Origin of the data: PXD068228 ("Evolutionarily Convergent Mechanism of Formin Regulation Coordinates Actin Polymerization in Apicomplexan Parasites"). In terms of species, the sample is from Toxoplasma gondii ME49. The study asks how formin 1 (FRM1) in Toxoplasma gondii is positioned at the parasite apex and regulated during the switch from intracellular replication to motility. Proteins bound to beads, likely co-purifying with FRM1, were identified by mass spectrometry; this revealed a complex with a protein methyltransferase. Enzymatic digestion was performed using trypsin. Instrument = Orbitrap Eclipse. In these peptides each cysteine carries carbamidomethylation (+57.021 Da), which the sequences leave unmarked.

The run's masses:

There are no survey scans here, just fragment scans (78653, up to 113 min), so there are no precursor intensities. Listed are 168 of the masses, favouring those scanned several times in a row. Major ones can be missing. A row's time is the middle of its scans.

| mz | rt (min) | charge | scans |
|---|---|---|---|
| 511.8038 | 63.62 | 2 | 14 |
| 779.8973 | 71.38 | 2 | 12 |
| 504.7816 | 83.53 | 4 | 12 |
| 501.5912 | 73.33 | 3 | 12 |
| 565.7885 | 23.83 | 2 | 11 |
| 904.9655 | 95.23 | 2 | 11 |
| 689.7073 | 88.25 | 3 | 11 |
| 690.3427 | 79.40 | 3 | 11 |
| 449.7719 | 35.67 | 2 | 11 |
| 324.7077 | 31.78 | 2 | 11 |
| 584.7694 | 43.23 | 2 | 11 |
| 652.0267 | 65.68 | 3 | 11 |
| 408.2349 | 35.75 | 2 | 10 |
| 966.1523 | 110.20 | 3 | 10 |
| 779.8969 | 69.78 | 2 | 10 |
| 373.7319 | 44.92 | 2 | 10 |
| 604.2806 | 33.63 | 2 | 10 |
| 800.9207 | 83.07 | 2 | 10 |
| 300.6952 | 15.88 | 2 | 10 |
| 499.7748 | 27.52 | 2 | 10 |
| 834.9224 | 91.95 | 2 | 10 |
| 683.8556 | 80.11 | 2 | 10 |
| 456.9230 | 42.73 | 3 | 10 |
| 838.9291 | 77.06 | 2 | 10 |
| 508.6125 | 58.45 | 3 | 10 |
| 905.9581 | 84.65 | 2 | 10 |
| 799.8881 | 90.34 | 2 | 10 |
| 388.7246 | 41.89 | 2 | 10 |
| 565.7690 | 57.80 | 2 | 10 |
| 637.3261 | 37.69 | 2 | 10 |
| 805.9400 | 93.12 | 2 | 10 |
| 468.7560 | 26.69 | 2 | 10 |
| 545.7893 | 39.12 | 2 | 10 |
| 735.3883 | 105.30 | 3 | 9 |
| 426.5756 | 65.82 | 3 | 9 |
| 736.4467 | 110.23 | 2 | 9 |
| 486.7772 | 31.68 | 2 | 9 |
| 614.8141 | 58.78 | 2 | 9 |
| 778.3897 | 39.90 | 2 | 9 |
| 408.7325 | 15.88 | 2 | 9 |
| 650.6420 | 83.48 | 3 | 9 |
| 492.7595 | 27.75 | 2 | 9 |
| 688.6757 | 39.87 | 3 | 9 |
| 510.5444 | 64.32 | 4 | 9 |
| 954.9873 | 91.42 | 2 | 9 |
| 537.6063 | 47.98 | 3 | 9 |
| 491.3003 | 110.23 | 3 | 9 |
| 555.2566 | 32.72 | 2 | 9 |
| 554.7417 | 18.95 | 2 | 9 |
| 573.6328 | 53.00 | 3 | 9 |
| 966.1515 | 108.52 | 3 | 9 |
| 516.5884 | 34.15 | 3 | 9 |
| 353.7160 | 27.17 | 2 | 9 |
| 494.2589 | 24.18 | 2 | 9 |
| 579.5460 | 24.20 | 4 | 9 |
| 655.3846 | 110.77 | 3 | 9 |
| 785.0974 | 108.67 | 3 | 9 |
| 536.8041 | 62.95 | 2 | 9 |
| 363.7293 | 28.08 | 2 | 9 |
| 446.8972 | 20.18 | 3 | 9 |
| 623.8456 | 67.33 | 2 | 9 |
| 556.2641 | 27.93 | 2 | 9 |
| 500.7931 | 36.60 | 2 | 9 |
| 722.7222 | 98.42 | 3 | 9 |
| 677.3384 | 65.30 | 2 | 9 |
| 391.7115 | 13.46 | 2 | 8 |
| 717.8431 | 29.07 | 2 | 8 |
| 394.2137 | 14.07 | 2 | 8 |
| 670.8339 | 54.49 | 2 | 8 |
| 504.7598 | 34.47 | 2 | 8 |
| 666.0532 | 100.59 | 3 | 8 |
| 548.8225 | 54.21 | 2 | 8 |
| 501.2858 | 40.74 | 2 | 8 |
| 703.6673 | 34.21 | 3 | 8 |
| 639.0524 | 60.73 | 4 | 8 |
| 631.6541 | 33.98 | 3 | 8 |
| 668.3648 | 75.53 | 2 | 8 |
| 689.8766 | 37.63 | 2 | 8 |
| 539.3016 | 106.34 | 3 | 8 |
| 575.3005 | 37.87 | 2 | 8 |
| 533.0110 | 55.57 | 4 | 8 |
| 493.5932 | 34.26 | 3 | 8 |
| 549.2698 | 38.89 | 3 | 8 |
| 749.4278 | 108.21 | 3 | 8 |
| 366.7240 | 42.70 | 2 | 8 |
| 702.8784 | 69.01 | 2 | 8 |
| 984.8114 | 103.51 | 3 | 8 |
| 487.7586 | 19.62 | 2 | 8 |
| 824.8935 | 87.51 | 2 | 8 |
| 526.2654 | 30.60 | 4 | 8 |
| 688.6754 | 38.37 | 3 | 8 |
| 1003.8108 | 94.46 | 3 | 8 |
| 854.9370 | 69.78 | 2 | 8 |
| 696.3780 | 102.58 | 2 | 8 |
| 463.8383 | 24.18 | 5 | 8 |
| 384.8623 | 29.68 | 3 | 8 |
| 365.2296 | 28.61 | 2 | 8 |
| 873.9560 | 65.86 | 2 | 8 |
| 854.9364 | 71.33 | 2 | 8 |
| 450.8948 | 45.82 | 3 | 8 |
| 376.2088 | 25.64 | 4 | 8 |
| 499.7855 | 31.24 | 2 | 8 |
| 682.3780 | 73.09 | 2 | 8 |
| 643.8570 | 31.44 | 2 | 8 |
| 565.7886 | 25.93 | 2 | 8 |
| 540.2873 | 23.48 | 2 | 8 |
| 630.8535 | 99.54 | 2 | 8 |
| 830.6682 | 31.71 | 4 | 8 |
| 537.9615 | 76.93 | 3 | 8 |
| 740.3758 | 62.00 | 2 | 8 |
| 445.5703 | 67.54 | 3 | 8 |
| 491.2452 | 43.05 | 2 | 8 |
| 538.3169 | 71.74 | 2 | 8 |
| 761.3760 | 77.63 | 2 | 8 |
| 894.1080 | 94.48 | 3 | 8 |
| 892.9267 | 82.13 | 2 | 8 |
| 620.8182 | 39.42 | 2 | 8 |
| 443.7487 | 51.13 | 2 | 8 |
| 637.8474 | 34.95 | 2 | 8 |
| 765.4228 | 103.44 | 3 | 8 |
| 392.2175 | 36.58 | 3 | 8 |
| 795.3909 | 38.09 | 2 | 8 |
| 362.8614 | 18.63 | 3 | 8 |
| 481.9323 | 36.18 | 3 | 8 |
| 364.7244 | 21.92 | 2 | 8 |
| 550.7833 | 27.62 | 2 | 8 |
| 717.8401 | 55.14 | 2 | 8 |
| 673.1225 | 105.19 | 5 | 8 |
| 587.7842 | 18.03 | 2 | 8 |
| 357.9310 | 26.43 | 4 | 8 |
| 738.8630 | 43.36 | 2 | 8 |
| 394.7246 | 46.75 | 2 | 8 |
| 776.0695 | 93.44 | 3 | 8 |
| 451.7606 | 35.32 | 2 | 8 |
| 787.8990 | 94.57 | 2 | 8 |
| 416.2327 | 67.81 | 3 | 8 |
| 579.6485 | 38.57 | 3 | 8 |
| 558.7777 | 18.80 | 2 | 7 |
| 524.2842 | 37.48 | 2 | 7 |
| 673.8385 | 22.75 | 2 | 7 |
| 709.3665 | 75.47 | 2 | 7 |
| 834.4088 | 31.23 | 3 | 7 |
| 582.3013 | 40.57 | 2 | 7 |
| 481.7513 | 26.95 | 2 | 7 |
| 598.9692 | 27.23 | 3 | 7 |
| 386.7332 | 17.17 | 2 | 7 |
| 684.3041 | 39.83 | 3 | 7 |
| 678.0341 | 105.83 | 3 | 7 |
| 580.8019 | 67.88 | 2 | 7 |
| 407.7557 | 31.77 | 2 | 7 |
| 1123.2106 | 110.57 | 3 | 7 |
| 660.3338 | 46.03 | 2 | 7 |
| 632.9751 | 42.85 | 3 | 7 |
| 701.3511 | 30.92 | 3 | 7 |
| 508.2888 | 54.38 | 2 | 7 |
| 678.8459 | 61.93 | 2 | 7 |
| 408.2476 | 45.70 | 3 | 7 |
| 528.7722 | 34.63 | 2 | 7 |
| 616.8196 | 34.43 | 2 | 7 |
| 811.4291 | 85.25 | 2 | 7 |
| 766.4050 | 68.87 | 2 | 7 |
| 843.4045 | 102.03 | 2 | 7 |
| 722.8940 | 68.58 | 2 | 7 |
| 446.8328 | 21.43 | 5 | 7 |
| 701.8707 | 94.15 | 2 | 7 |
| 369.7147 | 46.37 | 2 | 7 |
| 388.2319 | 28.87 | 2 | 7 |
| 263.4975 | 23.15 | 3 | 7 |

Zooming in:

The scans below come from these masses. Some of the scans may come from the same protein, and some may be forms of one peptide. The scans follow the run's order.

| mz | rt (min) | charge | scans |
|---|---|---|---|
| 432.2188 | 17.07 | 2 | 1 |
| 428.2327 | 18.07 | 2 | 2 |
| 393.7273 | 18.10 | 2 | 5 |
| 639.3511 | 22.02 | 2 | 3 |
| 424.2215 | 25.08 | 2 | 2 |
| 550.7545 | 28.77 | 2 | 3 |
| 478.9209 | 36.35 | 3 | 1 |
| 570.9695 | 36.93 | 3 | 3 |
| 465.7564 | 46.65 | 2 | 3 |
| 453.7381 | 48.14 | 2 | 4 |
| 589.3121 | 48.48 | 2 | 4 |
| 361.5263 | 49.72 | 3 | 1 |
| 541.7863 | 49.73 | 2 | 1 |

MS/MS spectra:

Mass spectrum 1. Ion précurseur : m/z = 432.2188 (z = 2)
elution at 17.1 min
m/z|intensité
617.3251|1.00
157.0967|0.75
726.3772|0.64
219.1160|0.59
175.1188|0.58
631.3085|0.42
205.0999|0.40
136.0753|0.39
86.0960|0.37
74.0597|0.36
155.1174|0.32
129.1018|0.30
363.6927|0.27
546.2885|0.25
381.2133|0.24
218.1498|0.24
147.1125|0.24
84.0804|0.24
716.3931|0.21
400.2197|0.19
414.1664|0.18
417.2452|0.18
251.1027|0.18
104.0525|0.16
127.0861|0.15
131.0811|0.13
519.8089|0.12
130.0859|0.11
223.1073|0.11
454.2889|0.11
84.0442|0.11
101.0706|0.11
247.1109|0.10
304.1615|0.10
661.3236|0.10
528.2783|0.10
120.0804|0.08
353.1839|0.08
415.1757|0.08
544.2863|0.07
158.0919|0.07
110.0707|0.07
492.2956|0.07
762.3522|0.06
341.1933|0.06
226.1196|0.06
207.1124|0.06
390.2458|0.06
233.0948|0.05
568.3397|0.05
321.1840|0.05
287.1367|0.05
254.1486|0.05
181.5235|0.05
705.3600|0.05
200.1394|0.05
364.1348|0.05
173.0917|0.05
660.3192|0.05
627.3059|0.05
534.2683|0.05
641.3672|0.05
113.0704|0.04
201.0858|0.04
Assignments:
175.12 → y1
304.16 → y2
417.25 → y3
546.29 → y4
617.33 → y5
716.39 → y6
247.11 → b2
158.09 → y1-NH3
287.14 → y2-NH3
400.22 → y3-NH3
528.28 → y4-H2O
254.15 → b3-CH4SO
219.12 → a2
84.04 → immonium E-H2O
86.10 → immonium L/I
104.05 → immonium M
Likeliest peptide: M[Oxidation]VAELER 99%
From: Rhoptry metalloprotease toxolysin TLN1 (TLN1, S8G9G0)

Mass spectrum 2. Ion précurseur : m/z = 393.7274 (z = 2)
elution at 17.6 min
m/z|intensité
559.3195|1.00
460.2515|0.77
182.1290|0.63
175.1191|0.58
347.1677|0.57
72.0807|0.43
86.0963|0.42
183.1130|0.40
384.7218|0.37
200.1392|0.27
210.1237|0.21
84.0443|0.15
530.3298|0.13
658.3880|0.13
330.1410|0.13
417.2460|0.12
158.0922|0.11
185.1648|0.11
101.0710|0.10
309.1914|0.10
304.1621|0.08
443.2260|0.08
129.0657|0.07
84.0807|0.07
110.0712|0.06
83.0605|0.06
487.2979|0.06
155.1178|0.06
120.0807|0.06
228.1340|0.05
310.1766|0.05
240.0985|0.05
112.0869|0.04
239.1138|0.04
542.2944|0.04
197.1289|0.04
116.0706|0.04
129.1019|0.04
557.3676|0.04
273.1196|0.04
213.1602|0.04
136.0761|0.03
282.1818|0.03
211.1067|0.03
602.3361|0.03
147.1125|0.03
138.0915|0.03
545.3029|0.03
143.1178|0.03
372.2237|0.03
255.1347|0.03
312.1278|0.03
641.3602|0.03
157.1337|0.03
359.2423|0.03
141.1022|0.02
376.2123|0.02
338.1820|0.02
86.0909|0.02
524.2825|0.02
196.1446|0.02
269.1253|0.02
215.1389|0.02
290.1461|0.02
Assignments:
175.12 → y1
290.15 → y2
347.17 → y3
460.25 → y4
559.32 → y5
658.39 → y6
228.13 → b2
158.09 → y1-NH3
273.12 → y2-NH3
330.14 → y3-NH3
443.23 → y4-NH3
542.29 → y5-NH3
641.36 → y6-NH3
210.12 → b2-H2O
211.11 → b2-NH3
309.19 → b3-H2O
310.18 → b3-NH3
101.07 → a1
200.14 → a2
384.72 → precursor-H2O++
185.16 → internal VL-CO
213.16 → internal VL
72.08 → immonium V
84.04 → immonium Q-NH3
86.10 → immonium L/I
112.09 → immonium R-NH3
Likeliest peptide: QVVLGDR 99%
From: Rhoptry metalloprotease toxolysin TLN1 (TLN1, S8G9G0)

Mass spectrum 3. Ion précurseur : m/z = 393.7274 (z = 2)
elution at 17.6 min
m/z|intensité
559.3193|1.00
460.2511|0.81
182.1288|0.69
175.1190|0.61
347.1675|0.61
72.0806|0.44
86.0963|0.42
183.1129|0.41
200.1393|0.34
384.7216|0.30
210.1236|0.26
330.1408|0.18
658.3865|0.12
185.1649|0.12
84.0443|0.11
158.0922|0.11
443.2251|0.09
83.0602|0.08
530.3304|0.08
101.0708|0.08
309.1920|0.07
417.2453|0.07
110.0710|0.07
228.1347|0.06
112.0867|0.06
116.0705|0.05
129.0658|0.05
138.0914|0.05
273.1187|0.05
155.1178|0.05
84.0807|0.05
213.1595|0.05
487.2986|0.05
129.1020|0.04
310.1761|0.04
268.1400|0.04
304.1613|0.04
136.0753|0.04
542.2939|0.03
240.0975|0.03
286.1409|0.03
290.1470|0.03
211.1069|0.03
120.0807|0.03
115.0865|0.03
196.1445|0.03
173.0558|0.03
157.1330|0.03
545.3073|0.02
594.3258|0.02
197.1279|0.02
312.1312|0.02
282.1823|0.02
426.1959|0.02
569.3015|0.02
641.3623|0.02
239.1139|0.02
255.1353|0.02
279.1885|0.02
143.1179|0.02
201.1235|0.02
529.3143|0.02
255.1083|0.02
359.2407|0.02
Same precursor as scan 2 and at about the same time. Shared peaks include that scan's b2, y1, y2, y3, y4, y5 and y6.
Assignments:
175.12 → y1
290.15 → y2
347.17 → y3
460.25 → y4
559.32 → y5
658.39 → y6
228.13 → b2
158.09 → y1-NH3
273.12 → y2-NH3
330.14 → y3-NH3
443.23 → y4-NH3
542.29 → y5-NH3
641.36 → y6-NH3
210.12 → b2-H2O
211.11 → b2-NH3
309.19 → b3-H2O
310.18 → b3-NH3
594.33 → b6-H2O
101.07 → a1
200.14 → a2
384.72 → precursor-H2O++
173.06 → internal GD
185.16 → internal VL-CO
213.16 → internal VL
286.14 → internal LGD
72.08 → immonium V
84.04 → immonium Q-NH3
86.10 → immonium L/I
112.09 → immonium R-NH3
Likeliest peptide: QVVLGDR 99%
From: Rhoptry metalloprotease toxolysin TLN1 (TLN1, S8G9G0)

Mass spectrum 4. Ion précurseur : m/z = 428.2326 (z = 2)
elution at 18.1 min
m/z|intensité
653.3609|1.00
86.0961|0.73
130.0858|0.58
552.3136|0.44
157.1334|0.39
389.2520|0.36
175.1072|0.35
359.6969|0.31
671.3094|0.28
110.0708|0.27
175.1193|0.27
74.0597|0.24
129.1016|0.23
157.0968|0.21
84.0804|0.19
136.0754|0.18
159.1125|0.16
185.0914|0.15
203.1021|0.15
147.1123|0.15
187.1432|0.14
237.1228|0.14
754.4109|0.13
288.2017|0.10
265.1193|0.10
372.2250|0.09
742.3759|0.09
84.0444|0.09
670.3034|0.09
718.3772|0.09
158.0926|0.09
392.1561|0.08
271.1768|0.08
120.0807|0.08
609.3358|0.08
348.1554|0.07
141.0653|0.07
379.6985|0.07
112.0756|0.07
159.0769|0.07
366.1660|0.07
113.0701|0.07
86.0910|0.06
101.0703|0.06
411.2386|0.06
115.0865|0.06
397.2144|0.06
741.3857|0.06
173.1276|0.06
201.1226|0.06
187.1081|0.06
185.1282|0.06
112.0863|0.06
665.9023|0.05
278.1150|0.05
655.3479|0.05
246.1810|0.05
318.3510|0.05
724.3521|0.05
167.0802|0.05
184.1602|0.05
Assignments:
175.12 → y1
288.20 → y2
389.25 → y3
552.31 → y4
653.36 → y5
754.41 → y6
203.10 → b2
158.09 → y1-NH3
271.18 → y2-NH3
372.23 → y3-NH3
185.09 → b2-H2O
74.06 → a1
175.11 → a2
237.12 → internal TY-CO
265.12 → internal TY
348.16 → internal TTY-H2O
366.17 → internal TTY
86.10 → immonium L/I
112.09 → immonium R-NH3
136.08 → immonium Y
Likeliest peptide: TTTYTIR 99%
From: Heat shock protein HSP29 (HSP29, A0A125YQI4)

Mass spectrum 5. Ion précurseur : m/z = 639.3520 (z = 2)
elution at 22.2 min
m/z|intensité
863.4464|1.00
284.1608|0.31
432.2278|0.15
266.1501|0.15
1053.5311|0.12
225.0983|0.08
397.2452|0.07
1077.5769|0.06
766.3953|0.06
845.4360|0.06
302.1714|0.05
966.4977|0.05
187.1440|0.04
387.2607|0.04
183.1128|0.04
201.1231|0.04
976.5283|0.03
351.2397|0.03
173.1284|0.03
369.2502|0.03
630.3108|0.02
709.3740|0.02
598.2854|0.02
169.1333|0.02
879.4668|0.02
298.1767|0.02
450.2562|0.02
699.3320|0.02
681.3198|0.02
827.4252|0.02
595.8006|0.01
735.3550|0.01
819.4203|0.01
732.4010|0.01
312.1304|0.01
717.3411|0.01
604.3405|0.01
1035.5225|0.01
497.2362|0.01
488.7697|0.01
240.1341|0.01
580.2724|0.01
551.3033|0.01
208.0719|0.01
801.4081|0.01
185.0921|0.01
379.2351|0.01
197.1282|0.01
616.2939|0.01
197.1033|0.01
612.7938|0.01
Assignments:
450.26 → y4
551.30 → y5
709.37 → y7
766.40 → y8
863.45 → y9
432.23 → y9++
976.53 → y10
488.77 → y10++
1077.58 → y11
201.12 → b2
302.17 → b3
845.44 → y9-H2O
183.11 → b2-H2O
284.16 → b3-H2O
397.25 → b4-H2O
173.13 → a2
Likeliest peptide: VTTIPGGTTTTTK 99%
From: Heat shock protein HSP29 (HSP29, A0A125YQI4)

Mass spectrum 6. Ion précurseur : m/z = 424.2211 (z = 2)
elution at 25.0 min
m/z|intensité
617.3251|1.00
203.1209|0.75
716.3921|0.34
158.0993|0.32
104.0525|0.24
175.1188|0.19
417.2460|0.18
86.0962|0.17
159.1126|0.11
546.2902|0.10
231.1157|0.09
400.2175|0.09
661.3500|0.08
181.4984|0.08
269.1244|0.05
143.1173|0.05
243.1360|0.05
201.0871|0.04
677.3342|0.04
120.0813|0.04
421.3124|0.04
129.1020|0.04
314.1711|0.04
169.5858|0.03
Relative to scan 1, this peptide measures about 16.00 Da lighter. Recurring here: scan 1's y1, y3, y4, y5 and y6. Moved by the same mass: scan 1's b2 to 231.12.
Assignments:
175.12 → y1
417.25 → y3
546.29 → y4
617.33 → y5
716.39 → y6
231.12 → b2
400.22 → y3-NH3
203.12 → a2
201.09 → internal AE
243.14 → internal EL
314.17 → internal AEL
86.10 → immonium L/I
104.05 → immonium M
Likeliest peptide: MVAELER 99%
From: Rhoptry metalloprotease toxolysin TLN1 (TLN1, S8G9G0)

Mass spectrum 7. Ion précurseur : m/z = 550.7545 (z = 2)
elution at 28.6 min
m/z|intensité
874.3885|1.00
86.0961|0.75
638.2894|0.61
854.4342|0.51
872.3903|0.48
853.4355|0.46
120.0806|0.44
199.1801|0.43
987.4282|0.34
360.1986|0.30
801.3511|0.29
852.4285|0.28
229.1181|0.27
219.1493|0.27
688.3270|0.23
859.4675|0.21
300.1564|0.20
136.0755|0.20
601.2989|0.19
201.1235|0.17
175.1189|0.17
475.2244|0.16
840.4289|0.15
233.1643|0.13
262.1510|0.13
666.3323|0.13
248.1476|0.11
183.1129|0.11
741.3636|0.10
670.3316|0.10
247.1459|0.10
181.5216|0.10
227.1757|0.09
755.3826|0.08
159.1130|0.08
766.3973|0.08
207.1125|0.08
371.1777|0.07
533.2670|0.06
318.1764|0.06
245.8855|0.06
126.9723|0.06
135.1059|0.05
Assignments:
175.12 → y1
360.20 → y3
475.22 → y4
638.29 → y5
801.35 → y6
872.39 → y7
229.12 → b2
300.16 → b3
201.12 → a2
86.10 → immonium L/I
136.08 → immonium Y
Likeliest peptide: LDAYYDANR 99%
From: Heat shock protein HSP29 (HSP29, A0A125YQI4)

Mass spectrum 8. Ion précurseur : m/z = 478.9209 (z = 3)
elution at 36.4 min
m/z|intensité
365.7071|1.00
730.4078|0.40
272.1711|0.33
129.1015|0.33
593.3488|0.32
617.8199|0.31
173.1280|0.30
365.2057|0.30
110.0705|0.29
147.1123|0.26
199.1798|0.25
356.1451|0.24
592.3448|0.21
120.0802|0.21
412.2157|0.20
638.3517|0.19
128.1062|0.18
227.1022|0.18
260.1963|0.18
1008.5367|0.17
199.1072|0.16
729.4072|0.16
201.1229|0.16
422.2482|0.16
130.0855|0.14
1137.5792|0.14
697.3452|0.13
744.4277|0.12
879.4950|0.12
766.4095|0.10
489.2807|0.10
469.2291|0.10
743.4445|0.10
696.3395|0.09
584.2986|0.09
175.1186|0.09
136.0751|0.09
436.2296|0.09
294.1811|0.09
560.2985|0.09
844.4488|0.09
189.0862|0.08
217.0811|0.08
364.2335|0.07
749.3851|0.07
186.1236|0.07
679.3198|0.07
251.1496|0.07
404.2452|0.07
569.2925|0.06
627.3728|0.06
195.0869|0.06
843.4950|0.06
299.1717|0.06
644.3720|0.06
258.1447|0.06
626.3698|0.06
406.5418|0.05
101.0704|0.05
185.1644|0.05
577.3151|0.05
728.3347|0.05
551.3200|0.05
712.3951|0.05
Assignments:
147.11 → y1
551.32 → y4
638.35 → y5
766.41 → y6
879.50 → y7
1008.54 → y8
1137.58 → y9
569.29 → y9++
617.82 → y10++
412.22 → y10+++
201.12 → b2
129.10 → y1-H2O
130.09 → y1-NH3
258.14 → y2-H2O
749.39 → y6-NH3
173.13 → a2
356.15 → internal PEE
469.23 → internal PEEI
101.07 → immonium Q
120.08 → immonium F
Likeliest peptide: VTPEEIQSFKEK 99%
From: Rhoptry metalloprotease toxolysin TLN1 (TLN1, S8G9G0)

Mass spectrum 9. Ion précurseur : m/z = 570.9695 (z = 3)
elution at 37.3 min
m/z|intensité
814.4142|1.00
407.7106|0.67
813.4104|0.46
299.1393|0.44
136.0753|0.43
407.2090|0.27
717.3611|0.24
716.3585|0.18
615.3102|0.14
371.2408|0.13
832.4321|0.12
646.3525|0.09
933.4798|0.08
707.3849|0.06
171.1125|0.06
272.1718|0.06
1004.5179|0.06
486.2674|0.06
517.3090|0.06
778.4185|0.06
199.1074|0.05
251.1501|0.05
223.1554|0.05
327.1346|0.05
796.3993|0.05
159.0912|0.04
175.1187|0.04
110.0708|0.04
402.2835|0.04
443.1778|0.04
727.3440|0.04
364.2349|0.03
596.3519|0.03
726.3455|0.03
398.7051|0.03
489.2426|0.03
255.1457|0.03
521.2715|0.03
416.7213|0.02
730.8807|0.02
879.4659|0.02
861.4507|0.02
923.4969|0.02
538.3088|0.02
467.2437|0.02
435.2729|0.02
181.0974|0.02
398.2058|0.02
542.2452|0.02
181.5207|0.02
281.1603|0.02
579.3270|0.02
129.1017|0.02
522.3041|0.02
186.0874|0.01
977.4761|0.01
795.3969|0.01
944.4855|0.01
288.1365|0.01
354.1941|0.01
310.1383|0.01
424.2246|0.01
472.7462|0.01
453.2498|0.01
Assignments:
175.12 → y1
402.28 → y3
517.31 → y4
646.35 → y5
832.43 → y6
416.72 → y6++
933.48 → y7
467.24 → y7++
1004.52 → y8
730.88 → y13++
251.15 → b2
364.23 → b3
435.27 → b4
522.30 → b5
579.33 → b6
707.38 → b7
354.19 → b7++
778.42 → b8
879.47 → b9
814.41 → y6-H2O
407.71 → y6-H2O++
281.16 → b6-H2O++
861.45 → b9-H2O
223.16 → a2
186.09 → internal GQ
288.14 → internal TW
110.07 → immonium H
159.09 → immonium W
Likeliest peptide: HLIASGQATWEDVKR 99%
From: Heat shock protein HSP29 (HSP29, A0A125YQI4)

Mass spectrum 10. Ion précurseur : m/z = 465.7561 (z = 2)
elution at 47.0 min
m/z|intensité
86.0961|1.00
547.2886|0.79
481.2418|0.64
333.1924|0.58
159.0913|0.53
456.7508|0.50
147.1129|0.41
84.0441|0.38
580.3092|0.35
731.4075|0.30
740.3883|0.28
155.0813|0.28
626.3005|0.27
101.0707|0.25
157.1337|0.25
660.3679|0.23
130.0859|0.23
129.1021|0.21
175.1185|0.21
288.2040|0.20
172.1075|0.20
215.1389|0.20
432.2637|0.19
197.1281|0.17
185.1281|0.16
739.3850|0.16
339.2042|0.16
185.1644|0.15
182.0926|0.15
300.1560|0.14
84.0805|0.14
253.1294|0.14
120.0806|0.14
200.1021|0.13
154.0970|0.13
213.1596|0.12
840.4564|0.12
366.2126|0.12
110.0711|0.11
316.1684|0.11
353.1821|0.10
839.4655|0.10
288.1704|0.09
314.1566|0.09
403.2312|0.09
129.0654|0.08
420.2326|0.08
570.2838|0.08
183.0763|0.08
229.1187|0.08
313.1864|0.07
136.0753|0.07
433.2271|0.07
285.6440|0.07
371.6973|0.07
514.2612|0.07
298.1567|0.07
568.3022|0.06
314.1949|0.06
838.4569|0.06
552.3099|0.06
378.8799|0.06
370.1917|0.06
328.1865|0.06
Assignments:
147.11 → y1
333.19 → y2
432.26 → y3
547.29 → y4
660.37 → y5
731.41 → y6
366.21 → y6++
200.10 → b2
129.10 → y1-H2O
130.09 → y1-NH3
316.17 → y2-NH3
182.09 → b2-H2O
183.08 → b2-NH3
253.13 → b3-H2O
481.24 → b5-H2O
580.31 → b6-H2O
101.07 → a1
172.11 → a2
456.75 → precursor-H2O++
157.13 → internal AI-CO
185.13 → internal AI
229.12 → internal ID
300.16 → internal AID
328.19 → internal IDV
84.04 → immonium Q-NH3
84.08 → immonium K-NH3
86.10 → immonium L/I
159.09 → immonium W
Likeliest peptide: QAAIDVWK 99%
From: Rhoptry metalloprotease toxolysin TLN1 (TLN1, S8G9G0)

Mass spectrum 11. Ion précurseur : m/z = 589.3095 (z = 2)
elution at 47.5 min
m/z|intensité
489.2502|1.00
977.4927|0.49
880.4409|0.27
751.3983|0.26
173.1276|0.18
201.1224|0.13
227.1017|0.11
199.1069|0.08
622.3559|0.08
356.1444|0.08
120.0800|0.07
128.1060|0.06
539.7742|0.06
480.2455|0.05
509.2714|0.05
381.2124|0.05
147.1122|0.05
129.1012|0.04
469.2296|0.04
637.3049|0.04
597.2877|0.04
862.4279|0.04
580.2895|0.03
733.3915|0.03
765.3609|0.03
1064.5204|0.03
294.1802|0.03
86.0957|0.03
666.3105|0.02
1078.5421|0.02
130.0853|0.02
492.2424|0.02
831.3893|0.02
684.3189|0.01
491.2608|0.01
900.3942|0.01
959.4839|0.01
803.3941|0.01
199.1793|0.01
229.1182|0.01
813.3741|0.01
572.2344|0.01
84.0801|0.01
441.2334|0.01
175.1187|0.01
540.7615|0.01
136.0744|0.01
Against scan 8, the neutral mass is about 257.14 Da lighter. The peaks in common include that scan's b2 and y1. Moved by the same mass: scan 8's y4 to 294.18 (y2 here), y5 to 381.21 (y3 here), y6 to 509.27 (y4 here), y7 to 622.36 (y5 here), y8 to 751.40 (y6 here).
Assignments:
147.11 → y1
294.18 → y2
381.21 → y3
509.27 → y4
622.36 → y5
751.40 → y6
880.44 → y7
977.49 → y8
489.25 → y8++
1078.54 → y9
539.77 → y9++
201.12 → b2
129.10 → y1-H2O
130.09 → y1-NH3
491.26 → y4-H2O
492.24 → y4-NH3
733.39 → y6-H2O
862.43 → y7-H2O
959.48 → y8-H2O
480.25 → y8-H2O++
173.13 → a2
199.11 → internal TP
227.10 → internal PE
356.14 → internal PEE
469.23 → internal PEEI
597.29 → internal PEEIQ
684.32 → internal PEEIQS
84.08 → immonium K-NH3
86.10 → immonium L/I
120.08 → immonium F
Likeliest peptide: VTPEEIQSFK 99%
From: Rhoptry metalloprotease toxolysin TLN1 (TLN1, S8G9G0)

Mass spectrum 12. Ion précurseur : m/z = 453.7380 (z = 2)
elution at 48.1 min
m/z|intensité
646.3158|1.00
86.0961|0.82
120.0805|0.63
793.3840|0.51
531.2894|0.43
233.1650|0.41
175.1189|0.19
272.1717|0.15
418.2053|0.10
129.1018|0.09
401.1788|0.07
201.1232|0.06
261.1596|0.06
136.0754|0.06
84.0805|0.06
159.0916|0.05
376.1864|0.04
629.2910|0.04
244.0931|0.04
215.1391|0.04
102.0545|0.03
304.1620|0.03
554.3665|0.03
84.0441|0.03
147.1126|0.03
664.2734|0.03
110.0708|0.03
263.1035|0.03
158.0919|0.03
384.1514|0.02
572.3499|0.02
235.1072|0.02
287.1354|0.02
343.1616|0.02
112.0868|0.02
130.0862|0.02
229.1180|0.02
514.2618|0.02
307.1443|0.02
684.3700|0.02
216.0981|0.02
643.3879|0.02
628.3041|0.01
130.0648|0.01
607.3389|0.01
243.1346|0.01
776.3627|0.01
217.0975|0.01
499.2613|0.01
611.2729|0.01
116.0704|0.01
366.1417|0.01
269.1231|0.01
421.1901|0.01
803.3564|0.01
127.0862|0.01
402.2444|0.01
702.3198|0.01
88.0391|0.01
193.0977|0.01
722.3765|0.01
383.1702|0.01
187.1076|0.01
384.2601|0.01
Assignments:
175.12 → y1
304.16 → y2
418.21 → y3
531.29 → y4
646.32 → y5
793.38 → y6
261.16 → b2
376.19 → b3
158.09 → y1-NH3
287.14 → y2-NH3
401.18 → y3-NH3
514.26 → y4-NH3
628.30 → y5-H2O
629.29 → y5-NH3
776.36 → y6-NH3
233.17 → a2
201.12 → internal DI-CO
216.10 → internal NE-CO
229.12 → internal DI
235.11 → internal FD-CO
244.09 → internal NE
263.10 → internal FD
343.16 → internal DIN
84.04 → immonium E-H2O
86.10 → immonium L/I
88.04 → immonium D
102.05 → immonium E
112.09 → immonium R-NH3
120.08 → immonium F
Likeliest peptide: LFDINER 99%
From: Rhoptry metalloprotease toxolysin TLN1 (TLN1, S8G9G0)

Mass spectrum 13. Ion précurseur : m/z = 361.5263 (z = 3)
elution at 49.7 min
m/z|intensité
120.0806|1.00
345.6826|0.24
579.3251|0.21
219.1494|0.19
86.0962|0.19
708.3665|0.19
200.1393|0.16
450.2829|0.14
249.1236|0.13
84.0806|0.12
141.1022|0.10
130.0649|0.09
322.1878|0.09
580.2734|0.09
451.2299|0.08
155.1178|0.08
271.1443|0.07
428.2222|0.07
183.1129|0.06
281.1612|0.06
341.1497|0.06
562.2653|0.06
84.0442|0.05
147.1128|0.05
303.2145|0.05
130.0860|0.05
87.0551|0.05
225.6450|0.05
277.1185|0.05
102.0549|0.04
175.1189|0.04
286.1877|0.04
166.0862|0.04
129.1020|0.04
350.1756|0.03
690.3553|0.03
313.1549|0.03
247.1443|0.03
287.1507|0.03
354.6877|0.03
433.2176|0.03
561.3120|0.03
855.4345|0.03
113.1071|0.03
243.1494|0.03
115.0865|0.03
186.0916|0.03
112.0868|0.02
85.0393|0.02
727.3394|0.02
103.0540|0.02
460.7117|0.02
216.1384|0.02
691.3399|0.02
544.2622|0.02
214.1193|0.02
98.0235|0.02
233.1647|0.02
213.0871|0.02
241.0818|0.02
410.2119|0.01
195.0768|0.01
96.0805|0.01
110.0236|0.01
Assignments:
147.11 → y1
303.21 → y2
450.28 → y3
225.65 → y3++
579.33 → y4
708.37 → y5
354.69 → y5++
855.43 → y6
428.22 → y6++
129.10 → y1-H2O
130.09 → y1-NH3
286.19 → y2-NH3
561.31 → y4-H2O
281.16 → y4-H2O++
690.36 → y5-H2O
691.34 → y5-NH3
345.68 → y5-H2O++
87.06 → a1
200.14 → a2
249.12 → internal FE-CO
277.12 → internal FE
433.22 → internal EFR
562.27 → internal EEFR
84.04 → immonium E-H2O
84.08 → immonium K-NH3
86.10 → immonium L/I
102.05 → immonium E
112.09 → immonium R-NH3
120.08 → immonium F
Likeliest peptide: NIFEEFRK 99%
From: Rhoptry metalloprotease toxolysin TLN1 (TLN1, S8G9G0)

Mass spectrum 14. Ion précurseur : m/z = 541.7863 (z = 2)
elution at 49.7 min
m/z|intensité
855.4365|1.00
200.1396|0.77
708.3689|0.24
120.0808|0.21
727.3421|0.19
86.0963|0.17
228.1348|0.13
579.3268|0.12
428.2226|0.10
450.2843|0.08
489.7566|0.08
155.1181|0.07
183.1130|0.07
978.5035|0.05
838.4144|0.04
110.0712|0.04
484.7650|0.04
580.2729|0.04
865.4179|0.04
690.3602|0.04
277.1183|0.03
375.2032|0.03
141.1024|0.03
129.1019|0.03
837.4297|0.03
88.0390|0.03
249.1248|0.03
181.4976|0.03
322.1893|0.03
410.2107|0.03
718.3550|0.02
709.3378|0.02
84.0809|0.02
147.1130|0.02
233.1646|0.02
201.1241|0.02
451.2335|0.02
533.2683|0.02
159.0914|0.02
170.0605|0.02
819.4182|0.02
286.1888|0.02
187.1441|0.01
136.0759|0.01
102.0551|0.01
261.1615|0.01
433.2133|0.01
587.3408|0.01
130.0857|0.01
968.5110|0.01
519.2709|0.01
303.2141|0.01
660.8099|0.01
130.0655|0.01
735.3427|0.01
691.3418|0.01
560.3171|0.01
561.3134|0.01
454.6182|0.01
Same neutral mass as scan 13, in a different charge state and at about the same time. Recurring here: that scan's y1, y2, y3, y4, y5, y6 and y6++.
Assignments:
147.11 → y1
303.21 → y2
450.28 → y3
579.33 → y4
708.37 → y5
855.44 → y6
428.22 → y6++
484.77 → y7++
228.13 → b2
375.20 → b3
129.10 → y1-H2O
130.09 → y1-NH3
286.19 → y2-NH3
561.31 → y4-H2O
690.36 → y5-H2O
691.34 → y5-NH3
837.43 → y6-H2O
838.41 → y6-NH3
200.14 → a2
533.27 → precursor-NH3++
233.16 → internal IF-CO
249.12 → internal FE-CO
261.16 → internal IF
277.12 → internal FE
84.08 → immonium K-NH3
86.10 → immonium L/I
102.06 → immonium E
120.08 → immonium F
Likeliest peptide: NIFEEFRK 99%
From: Rhoptry metalloprotease toxolysin TLN1 (TLN1, S8G9G0)

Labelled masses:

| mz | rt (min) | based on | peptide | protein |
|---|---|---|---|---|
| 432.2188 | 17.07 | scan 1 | M[Oxidation]VAELER | TLN1 |
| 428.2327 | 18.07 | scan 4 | TTTYTIR | HSP29 |
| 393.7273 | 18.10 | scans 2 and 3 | QVVLGDR | TLN1 |
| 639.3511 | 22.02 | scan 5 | VTTIPGGTTTTTK | HSP29 |
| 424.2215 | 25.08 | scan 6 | MVAELER | TLN1 |
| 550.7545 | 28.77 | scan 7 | LDAYYDANR | HSP29 |
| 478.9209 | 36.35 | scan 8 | VTPEEIQSFKEK | TLN1 |
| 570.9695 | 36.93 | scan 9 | HLIASGQATWEDVKR | HSP29 |
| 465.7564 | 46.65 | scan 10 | QAAIDVWK | TLN1 |
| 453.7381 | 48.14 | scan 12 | LFDINER | TLN1 |
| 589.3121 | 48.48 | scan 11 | VTPEEIQSFK | TLN1 |
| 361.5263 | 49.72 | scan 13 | NIFEEFRK | TLN1 |
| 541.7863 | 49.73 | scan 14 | NIFEEFRK | TLN1 |

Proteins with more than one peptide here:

- Scans 1, 2, 3, 6, 8, 10, 11, 12, 13 and 14: 7 peptides of Rhoptry metalloprotease toxolysin TLN1 (TLN1, S8G9G0). These scans cover residues 1534-1541, 1546-1553 and 1557-1589 of its 1645 residues.
- Scans 4, 5, 7 and 9: 4 peptides of Heat shock protein HSP29 (HSP29, A0A125YQI4). These scans cover residues 16-35, 88-102 and 164-172 of its 272 residues.